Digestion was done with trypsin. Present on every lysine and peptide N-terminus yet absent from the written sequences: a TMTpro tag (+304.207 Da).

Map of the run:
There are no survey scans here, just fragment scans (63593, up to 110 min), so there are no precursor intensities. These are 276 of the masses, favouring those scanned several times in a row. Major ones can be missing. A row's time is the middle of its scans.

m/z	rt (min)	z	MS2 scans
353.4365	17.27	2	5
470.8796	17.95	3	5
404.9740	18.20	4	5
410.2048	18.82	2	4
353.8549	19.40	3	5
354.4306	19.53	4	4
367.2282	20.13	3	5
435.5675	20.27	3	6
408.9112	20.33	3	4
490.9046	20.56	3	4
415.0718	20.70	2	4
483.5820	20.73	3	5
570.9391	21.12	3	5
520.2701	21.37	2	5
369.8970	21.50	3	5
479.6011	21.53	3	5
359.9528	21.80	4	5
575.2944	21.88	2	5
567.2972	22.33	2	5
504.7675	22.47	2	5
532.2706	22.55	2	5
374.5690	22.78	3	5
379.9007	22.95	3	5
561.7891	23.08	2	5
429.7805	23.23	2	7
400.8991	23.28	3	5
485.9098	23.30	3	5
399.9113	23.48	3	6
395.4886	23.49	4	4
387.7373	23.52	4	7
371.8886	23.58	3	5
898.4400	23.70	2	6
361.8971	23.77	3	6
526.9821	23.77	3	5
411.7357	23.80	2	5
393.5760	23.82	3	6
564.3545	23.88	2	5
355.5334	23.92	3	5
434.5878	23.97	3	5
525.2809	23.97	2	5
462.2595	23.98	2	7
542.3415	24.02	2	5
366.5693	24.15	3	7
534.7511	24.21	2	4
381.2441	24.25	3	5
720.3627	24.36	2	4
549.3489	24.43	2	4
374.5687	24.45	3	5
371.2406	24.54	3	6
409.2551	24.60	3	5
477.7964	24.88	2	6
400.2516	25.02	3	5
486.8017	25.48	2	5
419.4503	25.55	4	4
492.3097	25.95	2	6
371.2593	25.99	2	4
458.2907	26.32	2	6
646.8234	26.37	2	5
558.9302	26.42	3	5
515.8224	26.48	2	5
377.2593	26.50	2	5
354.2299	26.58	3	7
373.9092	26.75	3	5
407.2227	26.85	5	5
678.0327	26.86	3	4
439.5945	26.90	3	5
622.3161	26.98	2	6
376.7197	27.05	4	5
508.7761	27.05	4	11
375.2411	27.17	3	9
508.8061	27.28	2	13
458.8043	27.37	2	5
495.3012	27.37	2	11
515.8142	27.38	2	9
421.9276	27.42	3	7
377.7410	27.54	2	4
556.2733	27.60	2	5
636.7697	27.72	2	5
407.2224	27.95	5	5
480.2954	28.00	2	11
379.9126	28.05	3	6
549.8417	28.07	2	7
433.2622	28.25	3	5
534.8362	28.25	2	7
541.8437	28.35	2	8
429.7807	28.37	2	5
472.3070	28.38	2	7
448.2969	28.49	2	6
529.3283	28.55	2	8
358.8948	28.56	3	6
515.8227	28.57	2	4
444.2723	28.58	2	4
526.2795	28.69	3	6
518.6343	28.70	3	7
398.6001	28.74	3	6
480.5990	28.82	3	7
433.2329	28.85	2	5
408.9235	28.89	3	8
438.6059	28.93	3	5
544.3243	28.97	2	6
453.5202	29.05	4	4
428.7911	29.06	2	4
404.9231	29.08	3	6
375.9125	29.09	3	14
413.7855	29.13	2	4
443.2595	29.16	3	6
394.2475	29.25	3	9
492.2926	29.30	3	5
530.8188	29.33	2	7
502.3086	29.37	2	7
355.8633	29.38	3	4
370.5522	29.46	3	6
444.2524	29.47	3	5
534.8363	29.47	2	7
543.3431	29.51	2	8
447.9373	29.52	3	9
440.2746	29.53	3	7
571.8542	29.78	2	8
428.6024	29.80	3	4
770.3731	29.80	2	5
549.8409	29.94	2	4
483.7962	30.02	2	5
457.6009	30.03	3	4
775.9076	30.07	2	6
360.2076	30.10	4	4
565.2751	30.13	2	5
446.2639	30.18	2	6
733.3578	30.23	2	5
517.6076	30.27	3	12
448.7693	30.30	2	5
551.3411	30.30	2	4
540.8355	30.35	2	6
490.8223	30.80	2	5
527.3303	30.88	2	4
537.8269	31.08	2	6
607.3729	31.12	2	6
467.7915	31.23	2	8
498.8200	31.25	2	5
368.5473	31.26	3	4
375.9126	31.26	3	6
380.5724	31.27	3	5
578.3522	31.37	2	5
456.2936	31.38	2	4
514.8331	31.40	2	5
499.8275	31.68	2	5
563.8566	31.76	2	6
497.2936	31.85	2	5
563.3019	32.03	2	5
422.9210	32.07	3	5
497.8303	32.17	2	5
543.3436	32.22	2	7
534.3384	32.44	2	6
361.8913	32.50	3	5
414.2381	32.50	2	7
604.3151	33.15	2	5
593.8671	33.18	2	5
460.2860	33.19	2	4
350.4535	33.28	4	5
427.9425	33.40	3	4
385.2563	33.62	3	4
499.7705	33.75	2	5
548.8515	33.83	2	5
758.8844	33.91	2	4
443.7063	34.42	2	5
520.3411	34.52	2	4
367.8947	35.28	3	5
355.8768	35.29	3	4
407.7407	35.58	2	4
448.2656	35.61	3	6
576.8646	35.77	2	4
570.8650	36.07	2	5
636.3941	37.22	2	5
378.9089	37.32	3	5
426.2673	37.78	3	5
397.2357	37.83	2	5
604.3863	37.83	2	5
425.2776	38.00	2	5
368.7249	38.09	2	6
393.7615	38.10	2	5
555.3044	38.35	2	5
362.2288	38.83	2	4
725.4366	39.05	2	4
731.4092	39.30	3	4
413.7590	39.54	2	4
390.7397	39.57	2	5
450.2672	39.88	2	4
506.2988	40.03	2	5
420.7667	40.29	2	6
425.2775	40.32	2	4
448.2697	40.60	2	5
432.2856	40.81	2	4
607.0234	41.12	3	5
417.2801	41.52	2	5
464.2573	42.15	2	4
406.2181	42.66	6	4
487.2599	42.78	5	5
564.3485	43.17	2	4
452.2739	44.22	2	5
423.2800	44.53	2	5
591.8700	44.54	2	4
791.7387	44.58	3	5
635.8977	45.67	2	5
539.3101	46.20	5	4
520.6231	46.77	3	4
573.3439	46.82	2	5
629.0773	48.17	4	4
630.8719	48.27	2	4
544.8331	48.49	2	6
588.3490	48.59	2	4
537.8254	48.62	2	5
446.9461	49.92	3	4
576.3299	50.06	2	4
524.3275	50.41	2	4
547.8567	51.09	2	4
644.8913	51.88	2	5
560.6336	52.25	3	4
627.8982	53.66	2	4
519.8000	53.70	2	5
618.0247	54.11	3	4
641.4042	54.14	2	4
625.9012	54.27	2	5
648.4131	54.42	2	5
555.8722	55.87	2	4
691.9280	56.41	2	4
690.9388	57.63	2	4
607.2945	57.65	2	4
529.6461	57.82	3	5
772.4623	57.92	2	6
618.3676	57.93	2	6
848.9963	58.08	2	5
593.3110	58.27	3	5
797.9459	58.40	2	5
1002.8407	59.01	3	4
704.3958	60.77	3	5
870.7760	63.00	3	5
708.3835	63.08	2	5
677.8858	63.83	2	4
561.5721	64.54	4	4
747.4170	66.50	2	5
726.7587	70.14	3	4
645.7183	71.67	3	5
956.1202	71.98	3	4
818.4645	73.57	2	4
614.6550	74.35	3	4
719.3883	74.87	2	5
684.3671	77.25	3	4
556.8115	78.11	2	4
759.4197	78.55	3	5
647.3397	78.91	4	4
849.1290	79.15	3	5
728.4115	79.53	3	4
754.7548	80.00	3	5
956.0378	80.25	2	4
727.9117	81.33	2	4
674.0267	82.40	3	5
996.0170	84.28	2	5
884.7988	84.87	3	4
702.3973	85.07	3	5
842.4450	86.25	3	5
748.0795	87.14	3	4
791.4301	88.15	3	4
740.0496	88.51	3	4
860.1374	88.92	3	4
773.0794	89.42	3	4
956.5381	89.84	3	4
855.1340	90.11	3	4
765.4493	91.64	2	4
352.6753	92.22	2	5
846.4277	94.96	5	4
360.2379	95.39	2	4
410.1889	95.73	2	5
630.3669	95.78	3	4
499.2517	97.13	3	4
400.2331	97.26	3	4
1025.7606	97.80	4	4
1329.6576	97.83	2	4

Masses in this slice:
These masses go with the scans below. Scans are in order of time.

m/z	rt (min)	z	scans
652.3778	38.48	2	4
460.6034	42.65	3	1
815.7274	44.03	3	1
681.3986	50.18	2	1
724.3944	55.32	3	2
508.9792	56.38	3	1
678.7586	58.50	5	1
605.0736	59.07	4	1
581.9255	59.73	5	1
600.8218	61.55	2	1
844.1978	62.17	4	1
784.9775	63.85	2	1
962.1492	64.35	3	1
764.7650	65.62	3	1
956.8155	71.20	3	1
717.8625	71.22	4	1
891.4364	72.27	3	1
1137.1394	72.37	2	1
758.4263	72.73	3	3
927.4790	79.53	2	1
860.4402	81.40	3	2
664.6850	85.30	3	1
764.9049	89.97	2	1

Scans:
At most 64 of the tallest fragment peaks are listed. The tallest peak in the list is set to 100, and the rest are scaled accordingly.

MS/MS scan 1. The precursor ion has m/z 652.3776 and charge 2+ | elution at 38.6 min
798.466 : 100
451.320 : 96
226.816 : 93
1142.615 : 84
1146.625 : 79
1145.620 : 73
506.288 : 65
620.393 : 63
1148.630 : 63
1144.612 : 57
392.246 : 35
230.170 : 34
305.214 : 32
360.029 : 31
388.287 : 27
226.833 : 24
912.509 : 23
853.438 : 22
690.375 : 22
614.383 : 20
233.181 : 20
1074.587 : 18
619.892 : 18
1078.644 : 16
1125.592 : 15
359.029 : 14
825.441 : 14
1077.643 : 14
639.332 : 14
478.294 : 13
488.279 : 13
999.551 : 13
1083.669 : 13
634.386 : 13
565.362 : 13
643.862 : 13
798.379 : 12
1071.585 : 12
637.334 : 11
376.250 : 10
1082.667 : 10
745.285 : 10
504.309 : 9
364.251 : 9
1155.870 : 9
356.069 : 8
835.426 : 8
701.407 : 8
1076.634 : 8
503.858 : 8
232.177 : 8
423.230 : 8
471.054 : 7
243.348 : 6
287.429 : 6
First choice: no confident match

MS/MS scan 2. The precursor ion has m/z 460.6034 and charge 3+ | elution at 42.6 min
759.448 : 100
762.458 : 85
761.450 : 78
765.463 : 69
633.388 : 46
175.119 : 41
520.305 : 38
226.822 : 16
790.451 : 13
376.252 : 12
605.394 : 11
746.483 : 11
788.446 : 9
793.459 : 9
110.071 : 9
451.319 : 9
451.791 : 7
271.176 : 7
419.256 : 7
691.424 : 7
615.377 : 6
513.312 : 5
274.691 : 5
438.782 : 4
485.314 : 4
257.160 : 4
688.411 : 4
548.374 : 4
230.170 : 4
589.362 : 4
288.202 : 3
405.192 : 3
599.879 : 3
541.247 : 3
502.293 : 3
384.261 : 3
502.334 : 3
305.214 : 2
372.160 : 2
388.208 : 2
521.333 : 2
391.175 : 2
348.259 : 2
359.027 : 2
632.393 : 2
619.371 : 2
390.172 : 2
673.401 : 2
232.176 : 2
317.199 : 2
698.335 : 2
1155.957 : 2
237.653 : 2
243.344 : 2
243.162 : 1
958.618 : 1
First choice: AHFDGPK (90%)
Peaks accounted for:
110.071,immonium H
257.160,b2(2+)
274.691,y2(2+)
305.214,whole tag
348.259,a1
376.252,b1
388.208,b4(2+)
451.319,y1
485.314,a2
513.312,b2
548.374,y2
605.394,y3

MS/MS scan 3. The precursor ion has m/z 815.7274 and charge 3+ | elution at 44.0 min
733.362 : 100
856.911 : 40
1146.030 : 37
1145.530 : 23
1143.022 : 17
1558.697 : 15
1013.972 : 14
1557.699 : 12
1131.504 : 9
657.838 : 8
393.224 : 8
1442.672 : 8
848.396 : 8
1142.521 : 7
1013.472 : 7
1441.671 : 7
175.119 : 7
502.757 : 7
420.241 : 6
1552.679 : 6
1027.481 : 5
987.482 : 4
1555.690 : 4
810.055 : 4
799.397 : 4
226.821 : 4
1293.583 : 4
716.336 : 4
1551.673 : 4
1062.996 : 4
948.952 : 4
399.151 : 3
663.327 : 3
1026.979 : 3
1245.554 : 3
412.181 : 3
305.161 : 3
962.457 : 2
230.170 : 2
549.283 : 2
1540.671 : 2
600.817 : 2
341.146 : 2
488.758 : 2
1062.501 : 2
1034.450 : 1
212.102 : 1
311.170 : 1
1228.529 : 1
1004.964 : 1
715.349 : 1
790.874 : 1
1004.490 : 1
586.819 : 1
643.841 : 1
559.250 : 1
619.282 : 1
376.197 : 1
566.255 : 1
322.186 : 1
First choice: DENANRPVNPGEDPNEAFR (99%)
Peaks accounted for:
175.119,y1
212.102,int(NP)
305.161,y2-NH3
311.170,int(PVN)
322.186,y2
341.146,int(PNE)
376.197,y3-NH3
393.224,y3
399.151,int(PGED)
412.181,int(PNEA)
420.241,b1
502.757,b6(2+)
549.283,b2
559.250,int(PNEAF)
566.255,y10(2+)
600.817,b8(2+)
619.282,y5-NH3
657.838,b9(2+)
663.327,b3
715.349,y6-H2O
716.336,y6-NH3
733.362,y6
799.397,b12(2+)
810.055,prec-NH3(3+)
856.911,b13(2+)
948.952,y17(2+)
962.457,b15(2+)
987.482,b6-NH3
1004.964,y18-NH3(2+)
1013.472,y18(2+)
1013.972,y18(2+) 13C
1026.979,b16(2+)
1027.481,b16(2+) 13C
1034.450,y9
1062.501,b17(2+)
1062.996,b17(2+) 13C
1131.504,y10
1228.529,y11-NH3
1245.554,y11
1441.671,y13
1442.672,y13 13C

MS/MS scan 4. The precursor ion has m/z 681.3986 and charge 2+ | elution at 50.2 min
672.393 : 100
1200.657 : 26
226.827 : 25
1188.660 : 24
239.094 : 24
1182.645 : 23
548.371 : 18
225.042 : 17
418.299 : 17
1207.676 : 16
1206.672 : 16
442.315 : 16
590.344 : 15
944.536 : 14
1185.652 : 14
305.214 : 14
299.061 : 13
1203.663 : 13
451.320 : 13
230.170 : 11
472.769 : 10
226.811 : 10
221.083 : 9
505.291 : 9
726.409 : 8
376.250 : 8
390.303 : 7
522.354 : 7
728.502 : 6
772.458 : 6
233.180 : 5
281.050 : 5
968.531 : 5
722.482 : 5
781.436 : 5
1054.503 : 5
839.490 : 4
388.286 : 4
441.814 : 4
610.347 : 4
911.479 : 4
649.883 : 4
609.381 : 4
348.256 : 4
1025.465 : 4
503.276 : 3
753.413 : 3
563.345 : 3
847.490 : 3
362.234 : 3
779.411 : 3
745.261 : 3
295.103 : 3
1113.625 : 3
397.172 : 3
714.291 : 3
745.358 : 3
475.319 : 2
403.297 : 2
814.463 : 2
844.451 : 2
First choice: GIDYSAK (99%)
Peaks accounted for:
305.214,whole tag
362.234,b1
451.320,y1
475.319,b2
522.354,y2
590.344,b3
609.381,y3
672.393,prec-H2O(2+)
753.413,b4
772.458,y4
911.479,b6

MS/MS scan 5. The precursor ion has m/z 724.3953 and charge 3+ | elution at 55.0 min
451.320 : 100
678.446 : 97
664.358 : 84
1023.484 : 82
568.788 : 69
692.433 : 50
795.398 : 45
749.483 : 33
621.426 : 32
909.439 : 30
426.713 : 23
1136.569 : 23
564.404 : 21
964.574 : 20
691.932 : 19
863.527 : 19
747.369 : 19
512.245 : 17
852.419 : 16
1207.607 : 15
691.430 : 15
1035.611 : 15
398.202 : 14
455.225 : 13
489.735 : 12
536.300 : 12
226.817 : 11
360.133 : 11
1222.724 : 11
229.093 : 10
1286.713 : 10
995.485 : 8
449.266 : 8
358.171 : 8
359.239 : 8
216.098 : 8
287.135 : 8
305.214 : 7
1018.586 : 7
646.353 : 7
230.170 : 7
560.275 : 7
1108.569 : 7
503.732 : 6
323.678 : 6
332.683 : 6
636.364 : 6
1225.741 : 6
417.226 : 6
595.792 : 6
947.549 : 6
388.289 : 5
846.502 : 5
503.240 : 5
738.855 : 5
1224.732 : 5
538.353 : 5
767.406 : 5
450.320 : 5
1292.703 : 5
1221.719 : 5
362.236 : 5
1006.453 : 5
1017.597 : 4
First choice: GSSQMGGNIATNAGGIK (99%)
Peaks accounted for:
216.098,int(SQ)
229.093,int(GGN)
287.135,int(ATN)
305.214,whole tag
358.171,int(ATNA)
360.133,int(MGGN)
362.236,b1
449.266,b2
451.320,y1
536.300,b3
564.404,y2
621.426,y3
636.364,a4
646.353,b4-H2O
664.358,b4
678.446,y4
749.483,y5
767.406,a5
795.398,b5
846.502,y6-NH3
852.419,b6
863.527,y6
909.439,b7
947.549,y7-NH3
964.574,y7
995.485,a8
1006.453,b8-NH3
1017.597,y8-H2O
1018.586,y8-NH3
1023.484,b8
1035.611,y8
1108.569,a9
1136.569,b9
1207.607,b10

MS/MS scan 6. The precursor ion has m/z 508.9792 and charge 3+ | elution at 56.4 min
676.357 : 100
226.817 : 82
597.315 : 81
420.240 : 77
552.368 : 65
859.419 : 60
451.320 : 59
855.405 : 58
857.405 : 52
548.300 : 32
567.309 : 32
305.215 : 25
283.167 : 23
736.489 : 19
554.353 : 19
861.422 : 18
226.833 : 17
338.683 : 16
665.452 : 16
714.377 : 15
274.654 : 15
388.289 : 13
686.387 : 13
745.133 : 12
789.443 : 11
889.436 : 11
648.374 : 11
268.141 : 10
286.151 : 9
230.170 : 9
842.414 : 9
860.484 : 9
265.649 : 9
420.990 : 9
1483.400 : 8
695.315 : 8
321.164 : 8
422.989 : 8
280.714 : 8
First choice: DQQLALTK (99%)
Peaks accounted for:
305.215,whole tag
420.240,b1
451.320,y1
548.300,b2
552.368,y2
665.452,y3
676.357,b3
736.489,y4
789.443,b4
860.484,b5

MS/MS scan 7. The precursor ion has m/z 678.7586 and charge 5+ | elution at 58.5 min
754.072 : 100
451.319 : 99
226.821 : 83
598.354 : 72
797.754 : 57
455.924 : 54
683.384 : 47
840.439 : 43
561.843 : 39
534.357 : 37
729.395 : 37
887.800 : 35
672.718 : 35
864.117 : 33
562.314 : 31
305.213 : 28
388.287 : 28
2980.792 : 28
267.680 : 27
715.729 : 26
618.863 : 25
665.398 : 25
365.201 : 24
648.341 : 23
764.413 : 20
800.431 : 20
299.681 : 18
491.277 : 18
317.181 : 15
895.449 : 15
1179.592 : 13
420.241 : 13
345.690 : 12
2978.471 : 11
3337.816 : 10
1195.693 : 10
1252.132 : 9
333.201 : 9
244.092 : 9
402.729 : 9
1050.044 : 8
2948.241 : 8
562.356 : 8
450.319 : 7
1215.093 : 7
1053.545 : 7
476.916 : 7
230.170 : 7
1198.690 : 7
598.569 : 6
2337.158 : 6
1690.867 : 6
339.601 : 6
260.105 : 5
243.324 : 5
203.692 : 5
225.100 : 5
First choice: DAAAGKNEMSKEDMQAAMM(+15.99)K (99%)
Peaks accounted for:
244.092,int(NE)
260.105,int(MQ)
267.680,y2-CH4SO(2+)
299.681,y2(2+)
305.213,whole tag
333.201,y3-CH4SO(2+)
365.201,y3(2+)
420.241,b1
451.319,y1
491.277,b2
534.357,y2-CH4SO
561.843,b6(2+)
562.314,b3
598.354,y2
618.863,b7(2+)
665.398,y3-CH4SO
672.718,b11(3+)
683.384,b8(2+)
715.729,b12(3+)
729.395,y3
754.072,b13(3+)
764.413,int(SKED)
797.754,b14(3+)
800.431,y4
840.439,b15(3+)
864.117,b16(3+)
887.800,b17(3+)

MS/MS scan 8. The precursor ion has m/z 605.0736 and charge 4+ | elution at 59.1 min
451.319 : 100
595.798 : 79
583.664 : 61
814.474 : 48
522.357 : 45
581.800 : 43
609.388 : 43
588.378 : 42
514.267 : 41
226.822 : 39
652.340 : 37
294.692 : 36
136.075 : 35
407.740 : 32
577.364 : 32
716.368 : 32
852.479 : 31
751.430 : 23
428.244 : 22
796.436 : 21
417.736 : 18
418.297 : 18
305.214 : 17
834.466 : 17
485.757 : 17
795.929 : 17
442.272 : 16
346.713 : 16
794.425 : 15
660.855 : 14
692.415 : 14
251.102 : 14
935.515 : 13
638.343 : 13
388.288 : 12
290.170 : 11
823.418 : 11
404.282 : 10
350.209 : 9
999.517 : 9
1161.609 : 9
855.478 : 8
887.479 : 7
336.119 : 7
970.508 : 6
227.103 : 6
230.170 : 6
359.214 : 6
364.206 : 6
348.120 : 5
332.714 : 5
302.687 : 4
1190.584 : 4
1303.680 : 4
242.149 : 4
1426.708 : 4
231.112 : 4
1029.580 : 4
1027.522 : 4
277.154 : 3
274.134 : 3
First choice: HHLYN(+0.98)GYLQVDYSAK (99%)
Peaks accounted for:
136.075,immonium Y
242.149,int(LQ)
251.102,int(YS)
277.154,int(LY)
290.170,b2(2+)
305.214,whole tag
336.119,int(YN(+0.98)G)
346.713,b3(2+)
428.244,b4(2+)
442.272,b1
451.319,y1
485.757,b5(2+)
514.267,b6(2+)
522.357,y2
595.798,b7(2+)
609.388,y3
652.340,b8(2+)
692.415,b3
716.368,b9(2+)
823.418,b11(2+)
855.478,b4
887.479,y5
970.508,b5
1027.522,b6
1190.584,b7
1303.680,b8

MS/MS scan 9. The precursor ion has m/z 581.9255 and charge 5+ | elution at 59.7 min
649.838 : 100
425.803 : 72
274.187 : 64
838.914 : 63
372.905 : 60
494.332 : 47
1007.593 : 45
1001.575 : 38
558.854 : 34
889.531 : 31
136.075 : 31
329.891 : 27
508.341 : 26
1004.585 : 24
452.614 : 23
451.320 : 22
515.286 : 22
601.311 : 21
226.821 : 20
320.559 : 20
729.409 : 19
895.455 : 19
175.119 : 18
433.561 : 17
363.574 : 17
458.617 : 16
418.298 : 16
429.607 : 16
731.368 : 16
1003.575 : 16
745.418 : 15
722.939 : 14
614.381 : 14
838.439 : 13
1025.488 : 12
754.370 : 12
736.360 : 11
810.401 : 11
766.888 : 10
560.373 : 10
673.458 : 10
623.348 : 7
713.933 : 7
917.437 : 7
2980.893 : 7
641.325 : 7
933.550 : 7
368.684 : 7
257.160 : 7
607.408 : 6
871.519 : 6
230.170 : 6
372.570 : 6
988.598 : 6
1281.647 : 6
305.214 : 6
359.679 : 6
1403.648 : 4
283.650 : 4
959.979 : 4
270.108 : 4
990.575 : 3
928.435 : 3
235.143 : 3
First choice: IKHEIGSAYPGDEVREIEVR (99%)
Peaks accounted for:
136.075,immonium Y
175.119,y1
257.160,y2-NH3
270.108,int(PGD)
274.187,y2
305.214,whole tag
329.891,b3(3+)
372.905,b4(3+)
418.298,b1
425.803,b2(2+)
429.607,b6(3+)
433.561,y11(3+)
458.617,b7(3+)
494.332,b3(2+)
515.286,y8(2+)
558.854,b4(2+)
601.311,y10(2+)
641.325,y11-NH3(2+)
649.838,y11(2+)
713.933,b8-H2O(2+)
722.939,b8(2+)
731.368,y12(2+)
766.888,y13(2+)
810.401,y14(2+)
838.914,y15(2+)
895.455,y16(2+)
959.979,y17(2+)
1281.647,y11-NH3

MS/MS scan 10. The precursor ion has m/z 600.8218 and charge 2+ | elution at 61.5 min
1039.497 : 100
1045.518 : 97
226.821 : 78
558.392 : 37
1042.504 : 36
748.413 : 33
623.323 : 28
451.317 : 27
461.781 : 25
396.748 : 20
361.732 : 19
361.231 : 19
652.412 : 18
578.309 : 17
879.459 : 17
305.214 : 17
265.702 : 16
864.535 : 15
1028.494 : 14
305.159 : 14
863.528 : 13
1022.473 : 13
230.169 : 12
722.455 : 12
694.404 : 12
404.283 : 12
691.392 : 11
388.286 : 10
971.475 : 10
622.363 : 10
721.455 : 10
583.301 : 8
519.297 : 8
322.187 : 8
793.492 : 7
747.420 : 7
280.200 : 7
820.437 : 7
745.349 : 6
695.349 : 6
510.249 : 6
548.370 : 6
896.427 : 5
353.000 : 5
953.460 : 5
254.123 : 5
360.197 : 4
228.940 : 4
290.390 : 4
First choice: GSELGMFR (95%)
Peaks accounted for:
305.159,y2-NH3
305.214,whole tag
322.187,y2
510.249,y4
578.309,b3
691.392,b4
748.413,b5
879.459,b6

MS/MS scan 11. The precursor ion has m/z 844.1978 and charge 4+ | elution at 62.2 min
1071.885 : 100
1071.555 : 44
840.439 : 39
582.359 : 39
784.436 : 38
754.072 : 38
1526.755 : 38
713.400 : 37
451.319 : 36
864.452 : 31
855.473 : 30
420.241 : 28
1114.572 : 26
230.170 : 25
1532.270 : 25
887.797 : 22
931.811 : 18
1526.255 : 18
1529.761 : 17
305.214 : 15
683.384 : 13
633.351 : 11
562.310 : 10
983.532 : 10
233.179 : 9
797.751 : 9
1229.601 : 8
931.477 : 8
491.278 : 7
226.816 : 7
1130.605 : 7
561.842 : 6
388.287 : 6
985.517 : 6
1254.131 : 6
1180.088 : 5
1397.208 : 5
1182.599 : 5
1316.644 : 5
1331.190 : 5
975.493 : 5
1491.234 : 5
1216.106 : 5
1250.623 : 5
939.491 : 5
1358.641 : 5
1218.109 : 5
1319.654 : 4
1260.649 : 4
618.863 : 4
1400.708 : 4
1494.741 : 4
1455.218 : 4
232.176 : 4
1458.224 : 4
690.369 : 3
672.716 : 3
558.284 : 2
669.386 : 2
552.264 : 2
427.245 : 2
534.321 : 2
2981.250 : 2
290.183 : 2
Against scan 7, this peptide measures about 15.99 Da lighter. Shared peaks include that scan's b7(2+), b8(2+), b11(3+), b13(3+), b14(3+), b15(3+), b17(3+) and y1. Moved by the same mass: that scan's y2 to 582.359, y3 to 713.400, y4 to 784.436.
First choice: DAAAGKNEMSKEDMQAAMMK (99%)
Peaks accounted for:
305.214,whole tag
420.241,b1
451.319,y1
491.278,b2
534.321,a3
561.842,b6(2+)
562.310,b3
582.359,y2
618.863,b7(2+)
633.351,b4
672.716,b11(3+)
683.384,b8(2+)
690.369,b5
713.400,y3
754.072,b13(3+)
784.436,y4
797.751,b14(3+)
840.439,b15(3+)
855.473,y5
887.797,b17(3+)
931.477,b18(3+)
931.811,b18(3+) 13C
939.491,y11(2+)
983.532,y6
985.517,y19(3+)
1114.572,y7
1130.605,b13(2+)
1229.601,y8
1331.190,b17(2+)
1358.641,y9

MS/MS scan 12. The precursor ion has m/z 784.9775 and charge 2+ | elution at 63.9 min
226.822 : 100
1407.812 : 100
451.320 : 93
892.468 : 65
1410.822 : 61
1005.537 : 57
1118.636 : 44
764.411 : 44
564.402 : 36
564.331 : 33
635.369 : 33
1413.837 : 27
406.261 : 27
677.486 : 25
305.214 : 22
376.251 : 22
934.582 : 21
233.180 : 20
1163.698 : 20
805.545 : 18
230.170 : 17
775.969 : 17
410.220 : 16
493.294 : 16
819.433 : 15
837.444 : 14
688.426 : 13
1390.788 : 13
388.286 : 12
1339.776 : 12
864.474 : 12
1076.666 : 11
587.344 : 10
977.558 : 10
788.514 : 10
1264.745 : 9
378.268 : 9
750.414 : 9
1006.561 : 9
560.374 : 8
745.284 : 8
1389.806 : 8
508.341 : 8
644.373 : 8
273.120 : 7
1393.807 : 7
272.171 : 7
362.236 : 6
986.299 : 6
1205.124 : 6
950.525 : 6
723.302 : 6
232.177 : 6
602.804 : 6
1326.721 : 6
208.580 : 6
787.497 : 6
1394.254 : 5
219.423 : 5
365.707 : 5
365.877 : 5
First choice: TSAAEQLLK (99%)
Peaks accounted for:
305.214,whole tag
378.268,a1
406.261,b1
451.320,y1
493.294,b2
564.331,b3
564.402,y2
635.369,b4
677.486,y3
764.411,b5
775.969,prec-H2O(2+)
788.514,y4-NH3
805.545,y4
864.474,a6
892.468,b6
934.582,y5
1076.666,y7
1118.636,b8
1163.698,y8

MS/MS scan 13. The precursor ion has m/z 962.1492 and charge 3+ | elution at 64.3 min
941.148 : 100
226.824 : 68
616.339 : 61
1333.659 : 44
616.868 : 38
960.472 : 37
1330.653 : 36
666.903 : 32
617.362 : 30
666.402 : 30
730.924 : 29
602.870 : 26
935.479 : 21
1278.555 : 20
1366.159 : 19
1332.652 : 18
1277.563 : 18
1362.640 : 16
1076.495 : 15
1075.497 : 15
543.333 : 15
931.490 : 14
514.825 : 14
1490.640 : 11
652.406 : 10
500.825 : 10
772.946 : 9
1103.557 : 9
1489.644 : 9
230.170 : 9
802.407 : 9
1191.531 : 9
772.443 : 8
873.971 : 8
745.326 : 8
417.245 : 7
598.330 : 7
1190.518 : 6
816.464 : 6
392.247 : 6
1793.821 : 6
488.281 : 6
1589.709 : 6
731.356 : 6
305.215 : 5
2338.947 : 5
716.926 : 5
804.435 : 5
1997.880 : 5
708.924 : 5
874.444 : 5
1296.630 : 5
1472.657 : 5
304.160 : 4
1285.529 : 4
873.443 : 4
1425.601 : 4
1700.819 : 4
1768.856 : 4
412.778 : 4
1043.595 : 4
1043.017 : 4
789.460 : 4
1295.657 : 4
First choice: SKGFGFVEM(+15.99)SDDSAADQAIER (99%)
Peaks accounted for:
304.160,y2
305.215,whole tag
392.247,b1
412.778,b2(2+)
417.245,y3
488.281,y4
514.825,b4(2+)
543.333,b5(2+)
598.330,y5-H2O
616.339,y5
616.868,b6(2+)
666.402,b7(2+)
666.903,b7(2+) 13C
730.924,b8(2+)
802.407,y7
804.435,b9(2+)
873.443,y8
874.444,y8 13C
960.472,y9
1075.497,y10
1076.495,y10 13C
1190.518,y11
1191.531,y11 13C
1277.563,y12
1489.644,y14-CH4SO
1490.640,y14-CH4SO 13C

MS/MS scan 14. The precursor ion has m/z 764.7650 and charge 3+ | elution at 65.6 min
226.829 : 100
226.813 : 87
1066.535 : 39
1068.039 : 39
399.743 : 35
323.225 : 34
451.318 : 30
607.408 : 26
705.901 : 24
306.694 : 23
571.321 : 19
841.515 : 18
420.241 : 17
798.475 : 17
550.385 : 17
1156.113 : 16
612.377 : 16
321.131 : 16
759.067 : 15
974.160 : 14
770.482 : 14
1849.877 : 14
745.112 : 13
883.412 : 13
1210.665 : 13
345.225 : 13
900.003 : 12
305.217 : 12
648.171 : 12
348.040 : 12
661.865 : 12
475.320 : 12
First choice: AVHVSPGALDAEAYGVK (99%)
Peaks accounted for:
306.694,b3(2+)
399.743,b5(2+)
451.318,y1
475.320,b2
550.385,y2
607.408,y3
612.377,b3
661.865,b11(2+)
770.482,y4
798.475,b5
841.515,y5

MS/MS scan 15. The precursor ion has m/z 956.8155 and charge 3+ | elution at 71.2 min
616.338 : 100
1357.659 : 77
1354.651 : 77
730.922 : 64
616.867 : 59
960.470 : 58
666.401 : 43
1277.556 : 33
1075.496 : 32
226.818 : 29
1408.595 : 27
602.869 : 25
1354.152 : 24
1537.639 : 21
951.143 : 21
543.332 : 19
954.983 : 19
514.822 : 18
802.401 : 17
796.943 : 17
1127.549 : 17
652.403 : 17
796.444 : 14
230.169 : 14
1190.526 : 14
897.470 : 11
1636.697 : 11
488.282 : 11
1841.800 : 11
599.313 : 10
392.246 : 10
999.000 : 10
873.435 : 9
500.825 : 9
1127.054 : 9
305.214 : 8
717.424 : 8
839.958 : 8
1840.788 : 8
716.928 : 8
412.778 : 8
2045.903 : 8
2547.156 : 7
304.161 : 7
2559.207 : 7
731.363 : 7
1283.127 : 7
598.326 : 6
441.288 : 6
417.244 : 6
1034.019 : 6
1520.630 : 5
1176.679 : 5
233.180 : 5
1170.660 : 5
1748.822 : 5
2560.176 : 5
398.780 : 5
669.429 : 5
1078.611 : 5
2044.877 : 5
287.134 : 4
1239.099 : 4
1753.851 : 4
Against scan 13, the neutral mass is about 16.00 Da lighter. Recurring here: that scan's y4, y5, y7, y8, y9, y10, y11 and y12. Moved by the same mass, divided by the ion's charge: that scan's b9(2+) to 796.444.
First choice: SKGFGFVEMSDDSAADQAIER (99%)
Peaks accounted for:
287.134,y2-NH3
304.161,y2
305.214,whole tag
392.246,b1
412.778,b2(2+)
417.244,y3
441.288,b3(2+)
488.282,y4
514.822,b4(2+)
543.332,b5(2+)
598.326,y5-H2O
599.313,y5-NH3
616.338,y5
616.867,b6(2+)
666.401,b7(2+)
730.922,b8(2+)
731.363,y6
796.444,b9(2+)
796.943,b9(2+) 13C
802.401,y7
839.958,b10(2+)
873.435,y8
897.470,b11(2+)
951.143,prec-NH3(3+)
954.983,b12(2+)
960.470,y9
1034.019,b14(2+)
1075.496,y10
1127.054,b16(2+)
1127.549,b16(2+) 13C
1190.526,y11
1239.099,y20(2+)
1277.556,y12
1408.595,y13
1537.639,y14
1636.697,y15
1840.788,y17
1841.800,y17 13C
2044.877,y19

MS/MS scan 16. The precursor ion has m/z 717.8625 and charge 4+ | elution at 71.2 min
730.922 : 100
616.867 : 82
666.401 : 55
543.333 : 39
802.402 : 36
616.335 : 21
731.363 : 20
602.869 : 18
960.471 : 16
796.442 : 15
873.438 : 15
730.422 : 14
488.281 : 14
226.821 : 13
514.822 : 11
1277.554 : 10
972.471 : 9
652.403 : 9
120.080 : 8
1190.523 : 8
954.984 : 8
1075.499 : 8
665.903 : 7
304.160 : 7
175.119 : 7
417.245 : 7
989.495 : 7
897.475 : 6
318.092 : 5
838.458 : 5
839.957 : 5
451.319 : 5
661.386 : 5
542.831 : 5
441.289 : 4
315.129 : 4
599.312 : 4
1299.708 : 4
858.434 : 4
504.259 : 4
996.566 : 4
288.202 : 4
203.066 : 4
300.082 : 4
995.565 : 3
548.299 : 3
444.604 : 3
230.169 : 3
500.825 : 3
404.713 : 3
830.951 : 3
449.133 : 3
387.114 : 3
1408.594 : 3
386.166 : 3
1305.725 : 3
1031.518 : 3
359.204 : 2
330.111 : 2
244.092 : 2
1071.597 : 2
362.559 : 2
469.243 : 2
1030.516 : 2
Same neutral mass as scan 15, in a different charge state and at about the same time. Recurring here: that scan's y6, y7, y8, y9, y10, y11, y12 and y13.
First choice: SKGFGFVEMSDDSAADQAIER (99%)
Peaks accounted for:
120.080,immonium F
175.119,y1
203.066,int(SD)
244.092,int(DQ)
300.082,int(SDD-H2O)
304.160,y2
315.129,int(ADQ)
318.092,int(SDD)
386.166,int(AADQ)
417.245,y3
441.289,b3(2+)
449.133,int(MSDD)
488.281,y4
514.822,b4(2+)
543.333,b5(2+)
599.312,y5-NH3
616.335,y5
616.867,b6(2+)
666.401,b7(2+)
730.922,b8(2+)
731.363,y6
796.442,b9(2+)
802.402,y7
830.951,b10-H2O(2+)
839.957,b10(2+)
873.438,y8
897.475,b11(2+)
954.984,b12(2+)
960.471,y9
989.495,b13-H2O(2+)
1075.499,y10
1190.523,y11
1277.554,y12
1408.594,y13

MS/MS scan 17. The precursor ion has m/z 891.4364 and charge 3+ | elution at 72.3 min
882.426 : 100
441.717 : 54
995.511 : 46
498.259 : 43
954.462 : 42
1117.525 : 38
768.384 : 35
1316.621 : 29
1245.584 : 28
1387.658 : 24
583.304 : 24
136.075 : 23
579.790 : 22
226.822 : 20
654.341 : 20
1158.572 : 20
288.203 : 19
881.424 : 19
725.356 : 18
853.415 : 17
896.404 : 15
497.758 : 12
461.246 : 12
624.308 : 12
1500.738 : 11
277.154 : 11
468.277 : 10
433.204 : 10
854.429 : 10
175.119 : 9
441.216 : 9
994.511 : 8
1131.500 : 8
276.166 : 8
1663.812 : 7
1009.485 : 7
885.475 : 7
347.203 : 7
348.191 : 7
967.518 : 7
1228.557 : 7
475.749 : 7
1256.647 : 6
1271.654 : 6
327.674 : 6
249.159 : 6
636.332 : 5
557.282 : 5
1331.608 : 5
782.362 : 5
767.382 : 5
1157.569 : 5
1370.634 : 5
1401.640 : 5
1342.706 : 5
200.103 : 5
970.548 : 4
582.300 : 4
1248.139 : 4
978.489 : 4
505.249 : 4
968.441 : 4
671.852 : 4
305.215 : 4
First choice: YDANNIYLATMYSETRNMTP (90%)
Peaks accounted for:
136.075,immonium Y
305.215,whole tag
348.191,int(YLA)
468.277,b1
583.304,b2
636.332,b3-H2O
654.341,b3
768.384,b4
854.429,a5
882.426,b5
967.518,a6
978.489,b6-NH3
995.511,b6
1158.572,b7
1271.654,b8
1342.706,b9

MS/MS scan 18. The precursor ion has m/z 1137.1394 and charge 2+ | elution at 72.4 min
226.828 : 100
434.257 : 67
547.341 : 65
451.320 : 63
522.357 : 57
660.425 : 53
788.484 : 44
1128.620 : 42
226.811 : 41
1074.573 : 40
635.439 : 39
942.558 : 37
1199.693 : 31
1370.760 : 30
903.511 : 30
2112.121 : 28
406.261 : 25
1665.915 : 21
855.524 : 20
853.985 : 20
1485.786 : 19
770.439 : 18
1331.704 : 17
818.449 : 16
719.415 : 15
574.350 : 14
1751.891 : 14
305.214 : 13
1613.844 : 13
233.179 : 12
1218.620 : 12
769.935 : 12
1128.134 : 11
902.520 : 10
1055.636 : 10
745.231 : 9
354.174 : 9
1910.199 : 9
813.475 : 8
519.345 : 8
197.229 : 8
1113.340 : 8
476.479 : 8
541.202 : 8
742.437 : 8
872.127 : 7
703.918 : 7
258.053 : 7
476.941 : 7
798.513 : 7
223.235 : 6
First choice: EIIQN(+0.98)GNGSISGYLAK (95%)
Peaks accounted for:
305.214,whole tag
406.261,a1
434.257,b1
451.320,y1
519.345,a2
522.357,y2
547.341,b2
635.439,y3
660.425,b3
788.484,b4
855.524,y5
903.511,b5
942.558,y6
1055.636,y7
1074.573,b7
1128.134,prec-H2O(2+)
1128.620,prec-NH3(2+)
1199.693,y9
1218.620,b9
1331.704,b10
1370.760,y11
1485.786,y12
1613.844,y13

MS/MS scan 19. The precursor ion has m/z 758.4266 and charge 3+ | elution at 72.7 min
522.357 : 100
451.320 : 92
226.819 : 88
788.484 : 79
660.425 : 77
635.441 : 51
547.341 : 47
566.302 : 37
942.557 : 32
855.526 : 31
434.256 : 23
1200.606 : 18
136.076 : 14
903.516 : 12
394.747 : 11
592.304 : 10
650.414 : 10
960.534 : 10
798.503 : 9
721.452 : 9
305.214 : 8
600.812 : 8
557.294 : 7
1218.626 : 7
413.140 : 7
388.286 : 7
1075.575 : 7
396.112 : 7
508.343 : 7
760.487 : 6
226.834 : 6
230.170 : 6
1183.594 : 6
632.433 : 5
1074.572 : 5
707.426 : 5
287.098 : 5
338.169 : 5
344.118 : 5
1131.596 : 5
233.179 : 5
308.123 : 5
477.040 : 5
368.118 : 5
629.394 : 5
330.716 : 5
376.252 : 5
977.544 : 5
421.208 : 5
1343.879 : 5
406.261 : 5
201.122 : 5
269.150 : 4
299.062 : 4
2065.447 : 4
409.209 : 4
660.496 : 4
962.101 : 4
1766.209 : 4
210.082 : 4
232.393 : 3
Same neutral mass as scan 18, at another charge and at about the same time. Shared peaks include that scan's b5, b7, b9, y1, y2, y3, y5 and y6.
First choice: EIIQN(+0.98)GNGSISGYLAK (99%)
Peaks accounted for:
136.076,immonium Y
201.122,int(SI)
287.098,int(N(+0.98)GN)
305.214,whole tag
308.123,int(SGY)
344.118,int(N(+0.98)GNG)
406.261,a1
421.208,int(ISGY)
434.256,b1
451.320,y1
522.357,y2
547.341,b2
632.433,a3
635.441,y3
660.425,b3
760.487,a4
788.484,b4
798.503,y4
855.526,y5
903.516,b5
942.557,y6
960.534,b6
1074.572,b7
1075.575,b7 13C
1131.596,b8
1218.626,b9

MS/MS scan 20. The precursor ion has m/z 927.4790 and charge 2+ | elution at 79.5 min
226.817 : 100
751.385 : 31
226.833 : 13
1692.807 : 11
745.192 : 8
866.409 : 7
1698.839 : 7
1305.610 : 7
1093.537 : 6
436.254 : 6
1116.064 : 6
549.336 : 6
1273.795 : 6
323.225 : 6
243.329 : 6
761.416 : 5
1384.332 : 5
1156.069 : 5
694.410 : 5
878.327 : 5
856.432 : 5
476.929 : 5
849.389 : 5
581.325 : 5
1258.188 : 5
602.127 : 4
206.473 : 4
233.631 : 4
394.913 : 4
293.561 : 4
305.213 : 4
First choice: MLPDNIN(+0.98)QWYVR (80%)
Peaks accounted for:
305.213,whole tag
436.254,b1
549.336,b2
751.385,y5
761.416,b4
849.389,y6-NH3
866.409,y6
1093.537,y8
1305.610,y10

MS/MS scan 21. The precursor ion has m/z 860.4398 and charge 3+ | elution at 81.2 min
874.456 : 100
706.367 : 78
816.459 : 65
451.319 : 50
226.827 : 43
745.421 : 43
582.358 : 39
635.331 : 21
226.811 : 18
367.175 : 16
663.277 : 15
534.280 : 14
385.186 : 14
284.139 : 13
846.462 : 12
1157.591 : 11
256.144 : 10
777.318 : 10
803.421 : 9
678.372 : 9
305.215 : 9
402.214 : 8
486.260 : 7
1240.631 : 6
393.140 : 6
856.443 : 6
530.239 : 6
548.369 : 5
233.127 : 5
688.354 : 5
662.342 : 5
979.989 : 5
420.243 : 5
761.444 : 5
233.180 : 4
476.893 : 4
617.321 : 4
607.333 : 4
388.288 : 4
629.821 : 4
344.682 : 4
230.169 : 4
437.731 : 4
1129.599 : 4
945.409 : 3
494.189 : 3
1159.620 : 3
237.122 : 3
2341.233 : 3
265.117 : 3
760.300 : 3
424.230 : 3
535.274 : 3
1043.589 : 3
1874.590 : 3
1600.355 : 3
First choice: N(+0.98)NTAPAPWTYDNIAYMK (95%)
Peaks accounted for:
237.122,int(TY-CO)
256.144,int(PW-CO)
265.117,int(TY)
284.139,int(PW)
305.215,whole tag
367.175,int(PWT-H2O)
385.186,int(PWT)
393.140,int(YDN)
420.243,b1
451.319,y1
494.189,int(TYDN)
534.280,b2
582.358,y2
607.333,a3
617.321,b3-H2O
635.331,b3
663.277,int(PWTYD)
678.372,a4
688.354,b4-H2O
706.367,b4
745.421,y3
777.318,int(PWTYDN)
803.421,b5
816.459,y4
846.462,a6
856.443,b6-H2O
874.456,b6
1043.589,y6
1129.599,a8
1157.591,b8
1240.631,b9-H2O

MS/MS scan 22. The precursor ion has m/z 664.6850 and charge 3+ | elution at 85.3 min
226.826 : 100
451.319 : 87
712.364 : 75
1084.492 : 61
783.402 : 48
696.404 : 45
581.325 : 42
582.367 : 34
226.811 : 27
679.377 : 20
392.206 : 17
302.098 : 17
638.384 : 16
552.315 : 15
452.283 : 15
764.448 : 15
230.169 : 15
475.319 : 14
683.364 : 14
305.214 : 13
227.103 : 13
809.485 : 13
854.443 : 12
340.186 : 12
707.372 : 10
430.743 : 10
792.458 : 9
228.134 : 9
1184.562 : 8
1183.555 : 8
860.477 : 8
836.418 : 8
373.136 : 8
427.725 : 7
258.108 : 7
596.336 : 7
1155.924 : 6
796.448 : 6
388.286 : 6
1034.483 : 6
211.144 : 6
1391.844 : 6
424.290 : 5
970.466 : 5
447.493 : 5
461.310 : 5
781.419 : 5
First choice: FEMAADDVLNMK (99%)
Peaks accounted for:
228.134,int(LN)
258.108,int(AAD)
302.098,int(ADD)
305.214,whole tag
373.136,int(AADD)
424.290,a1
451.319,y1
452.283,b1
581.325,b2
679.377,y3-NH3
696.404,y3
712.364,b3
783.402,b4
792.458,y4-NH3
809.485,y4
854.443,b5
1084.492,b7
1183.555,b8
1184.562,b8 13C

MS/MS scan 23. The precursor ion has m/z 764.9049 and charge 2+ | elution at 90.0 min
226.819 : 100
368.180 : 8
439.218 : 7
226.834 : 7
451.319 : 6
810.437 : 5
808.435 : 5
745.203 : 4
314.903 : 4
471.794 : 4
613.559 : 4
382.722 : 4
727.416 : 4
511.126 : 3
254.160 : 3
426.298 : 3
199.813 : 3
First choice: unidentified

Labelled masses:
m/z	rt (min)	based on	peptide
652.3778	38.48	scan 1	no label
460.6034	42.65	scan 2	AHFDGPK
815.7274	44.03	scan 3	DENANRPVNPGEDPNEAFR
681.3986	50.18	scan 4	GIDYSAK
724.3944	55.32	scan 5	GSSQMGGNIATNAGGIK
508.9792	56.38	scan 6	DQQLALTK
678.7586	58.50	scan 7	DAAAGKNEMSKEDMQAAMM(+15.99)K
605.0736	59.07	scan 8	HHLYN(+0.98)GYLQVDYSAK
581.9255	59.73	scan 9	IKHEIGSAYPGDEVREIEVR
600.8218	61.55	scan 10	GSELGMFR
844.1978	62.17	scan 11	DAAAGKNEMSKEDMQAAMMK
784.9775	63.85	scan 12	TSAAEQLLK
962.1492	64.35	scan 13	SKGFGFVEM(+15.99)SDDSAADQAIER
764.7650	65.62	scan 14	AVHVSPGALDAEAYGVK
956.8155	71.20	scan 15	SKGFGFVEMSDDSAADQAIER
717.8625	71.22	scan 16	SKGFGFVEMSDDSAADQAIER
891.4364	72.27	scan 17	YDANNIYLATMYSETRNMTP
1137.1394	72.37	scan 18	EIIQN(+0.98)GNGSISGYLAK
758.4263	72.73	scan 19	EIIQN(+0.98)GNGSISGYLAK
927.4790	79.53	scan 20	MLPDNIN(+0.98)QWYVR (uncertain)
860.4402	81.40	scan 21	N(+0.98)NTAPAPWTYDNIAYMK
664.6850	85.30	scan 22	FEMAADDVLNMK
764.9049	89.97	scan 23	no label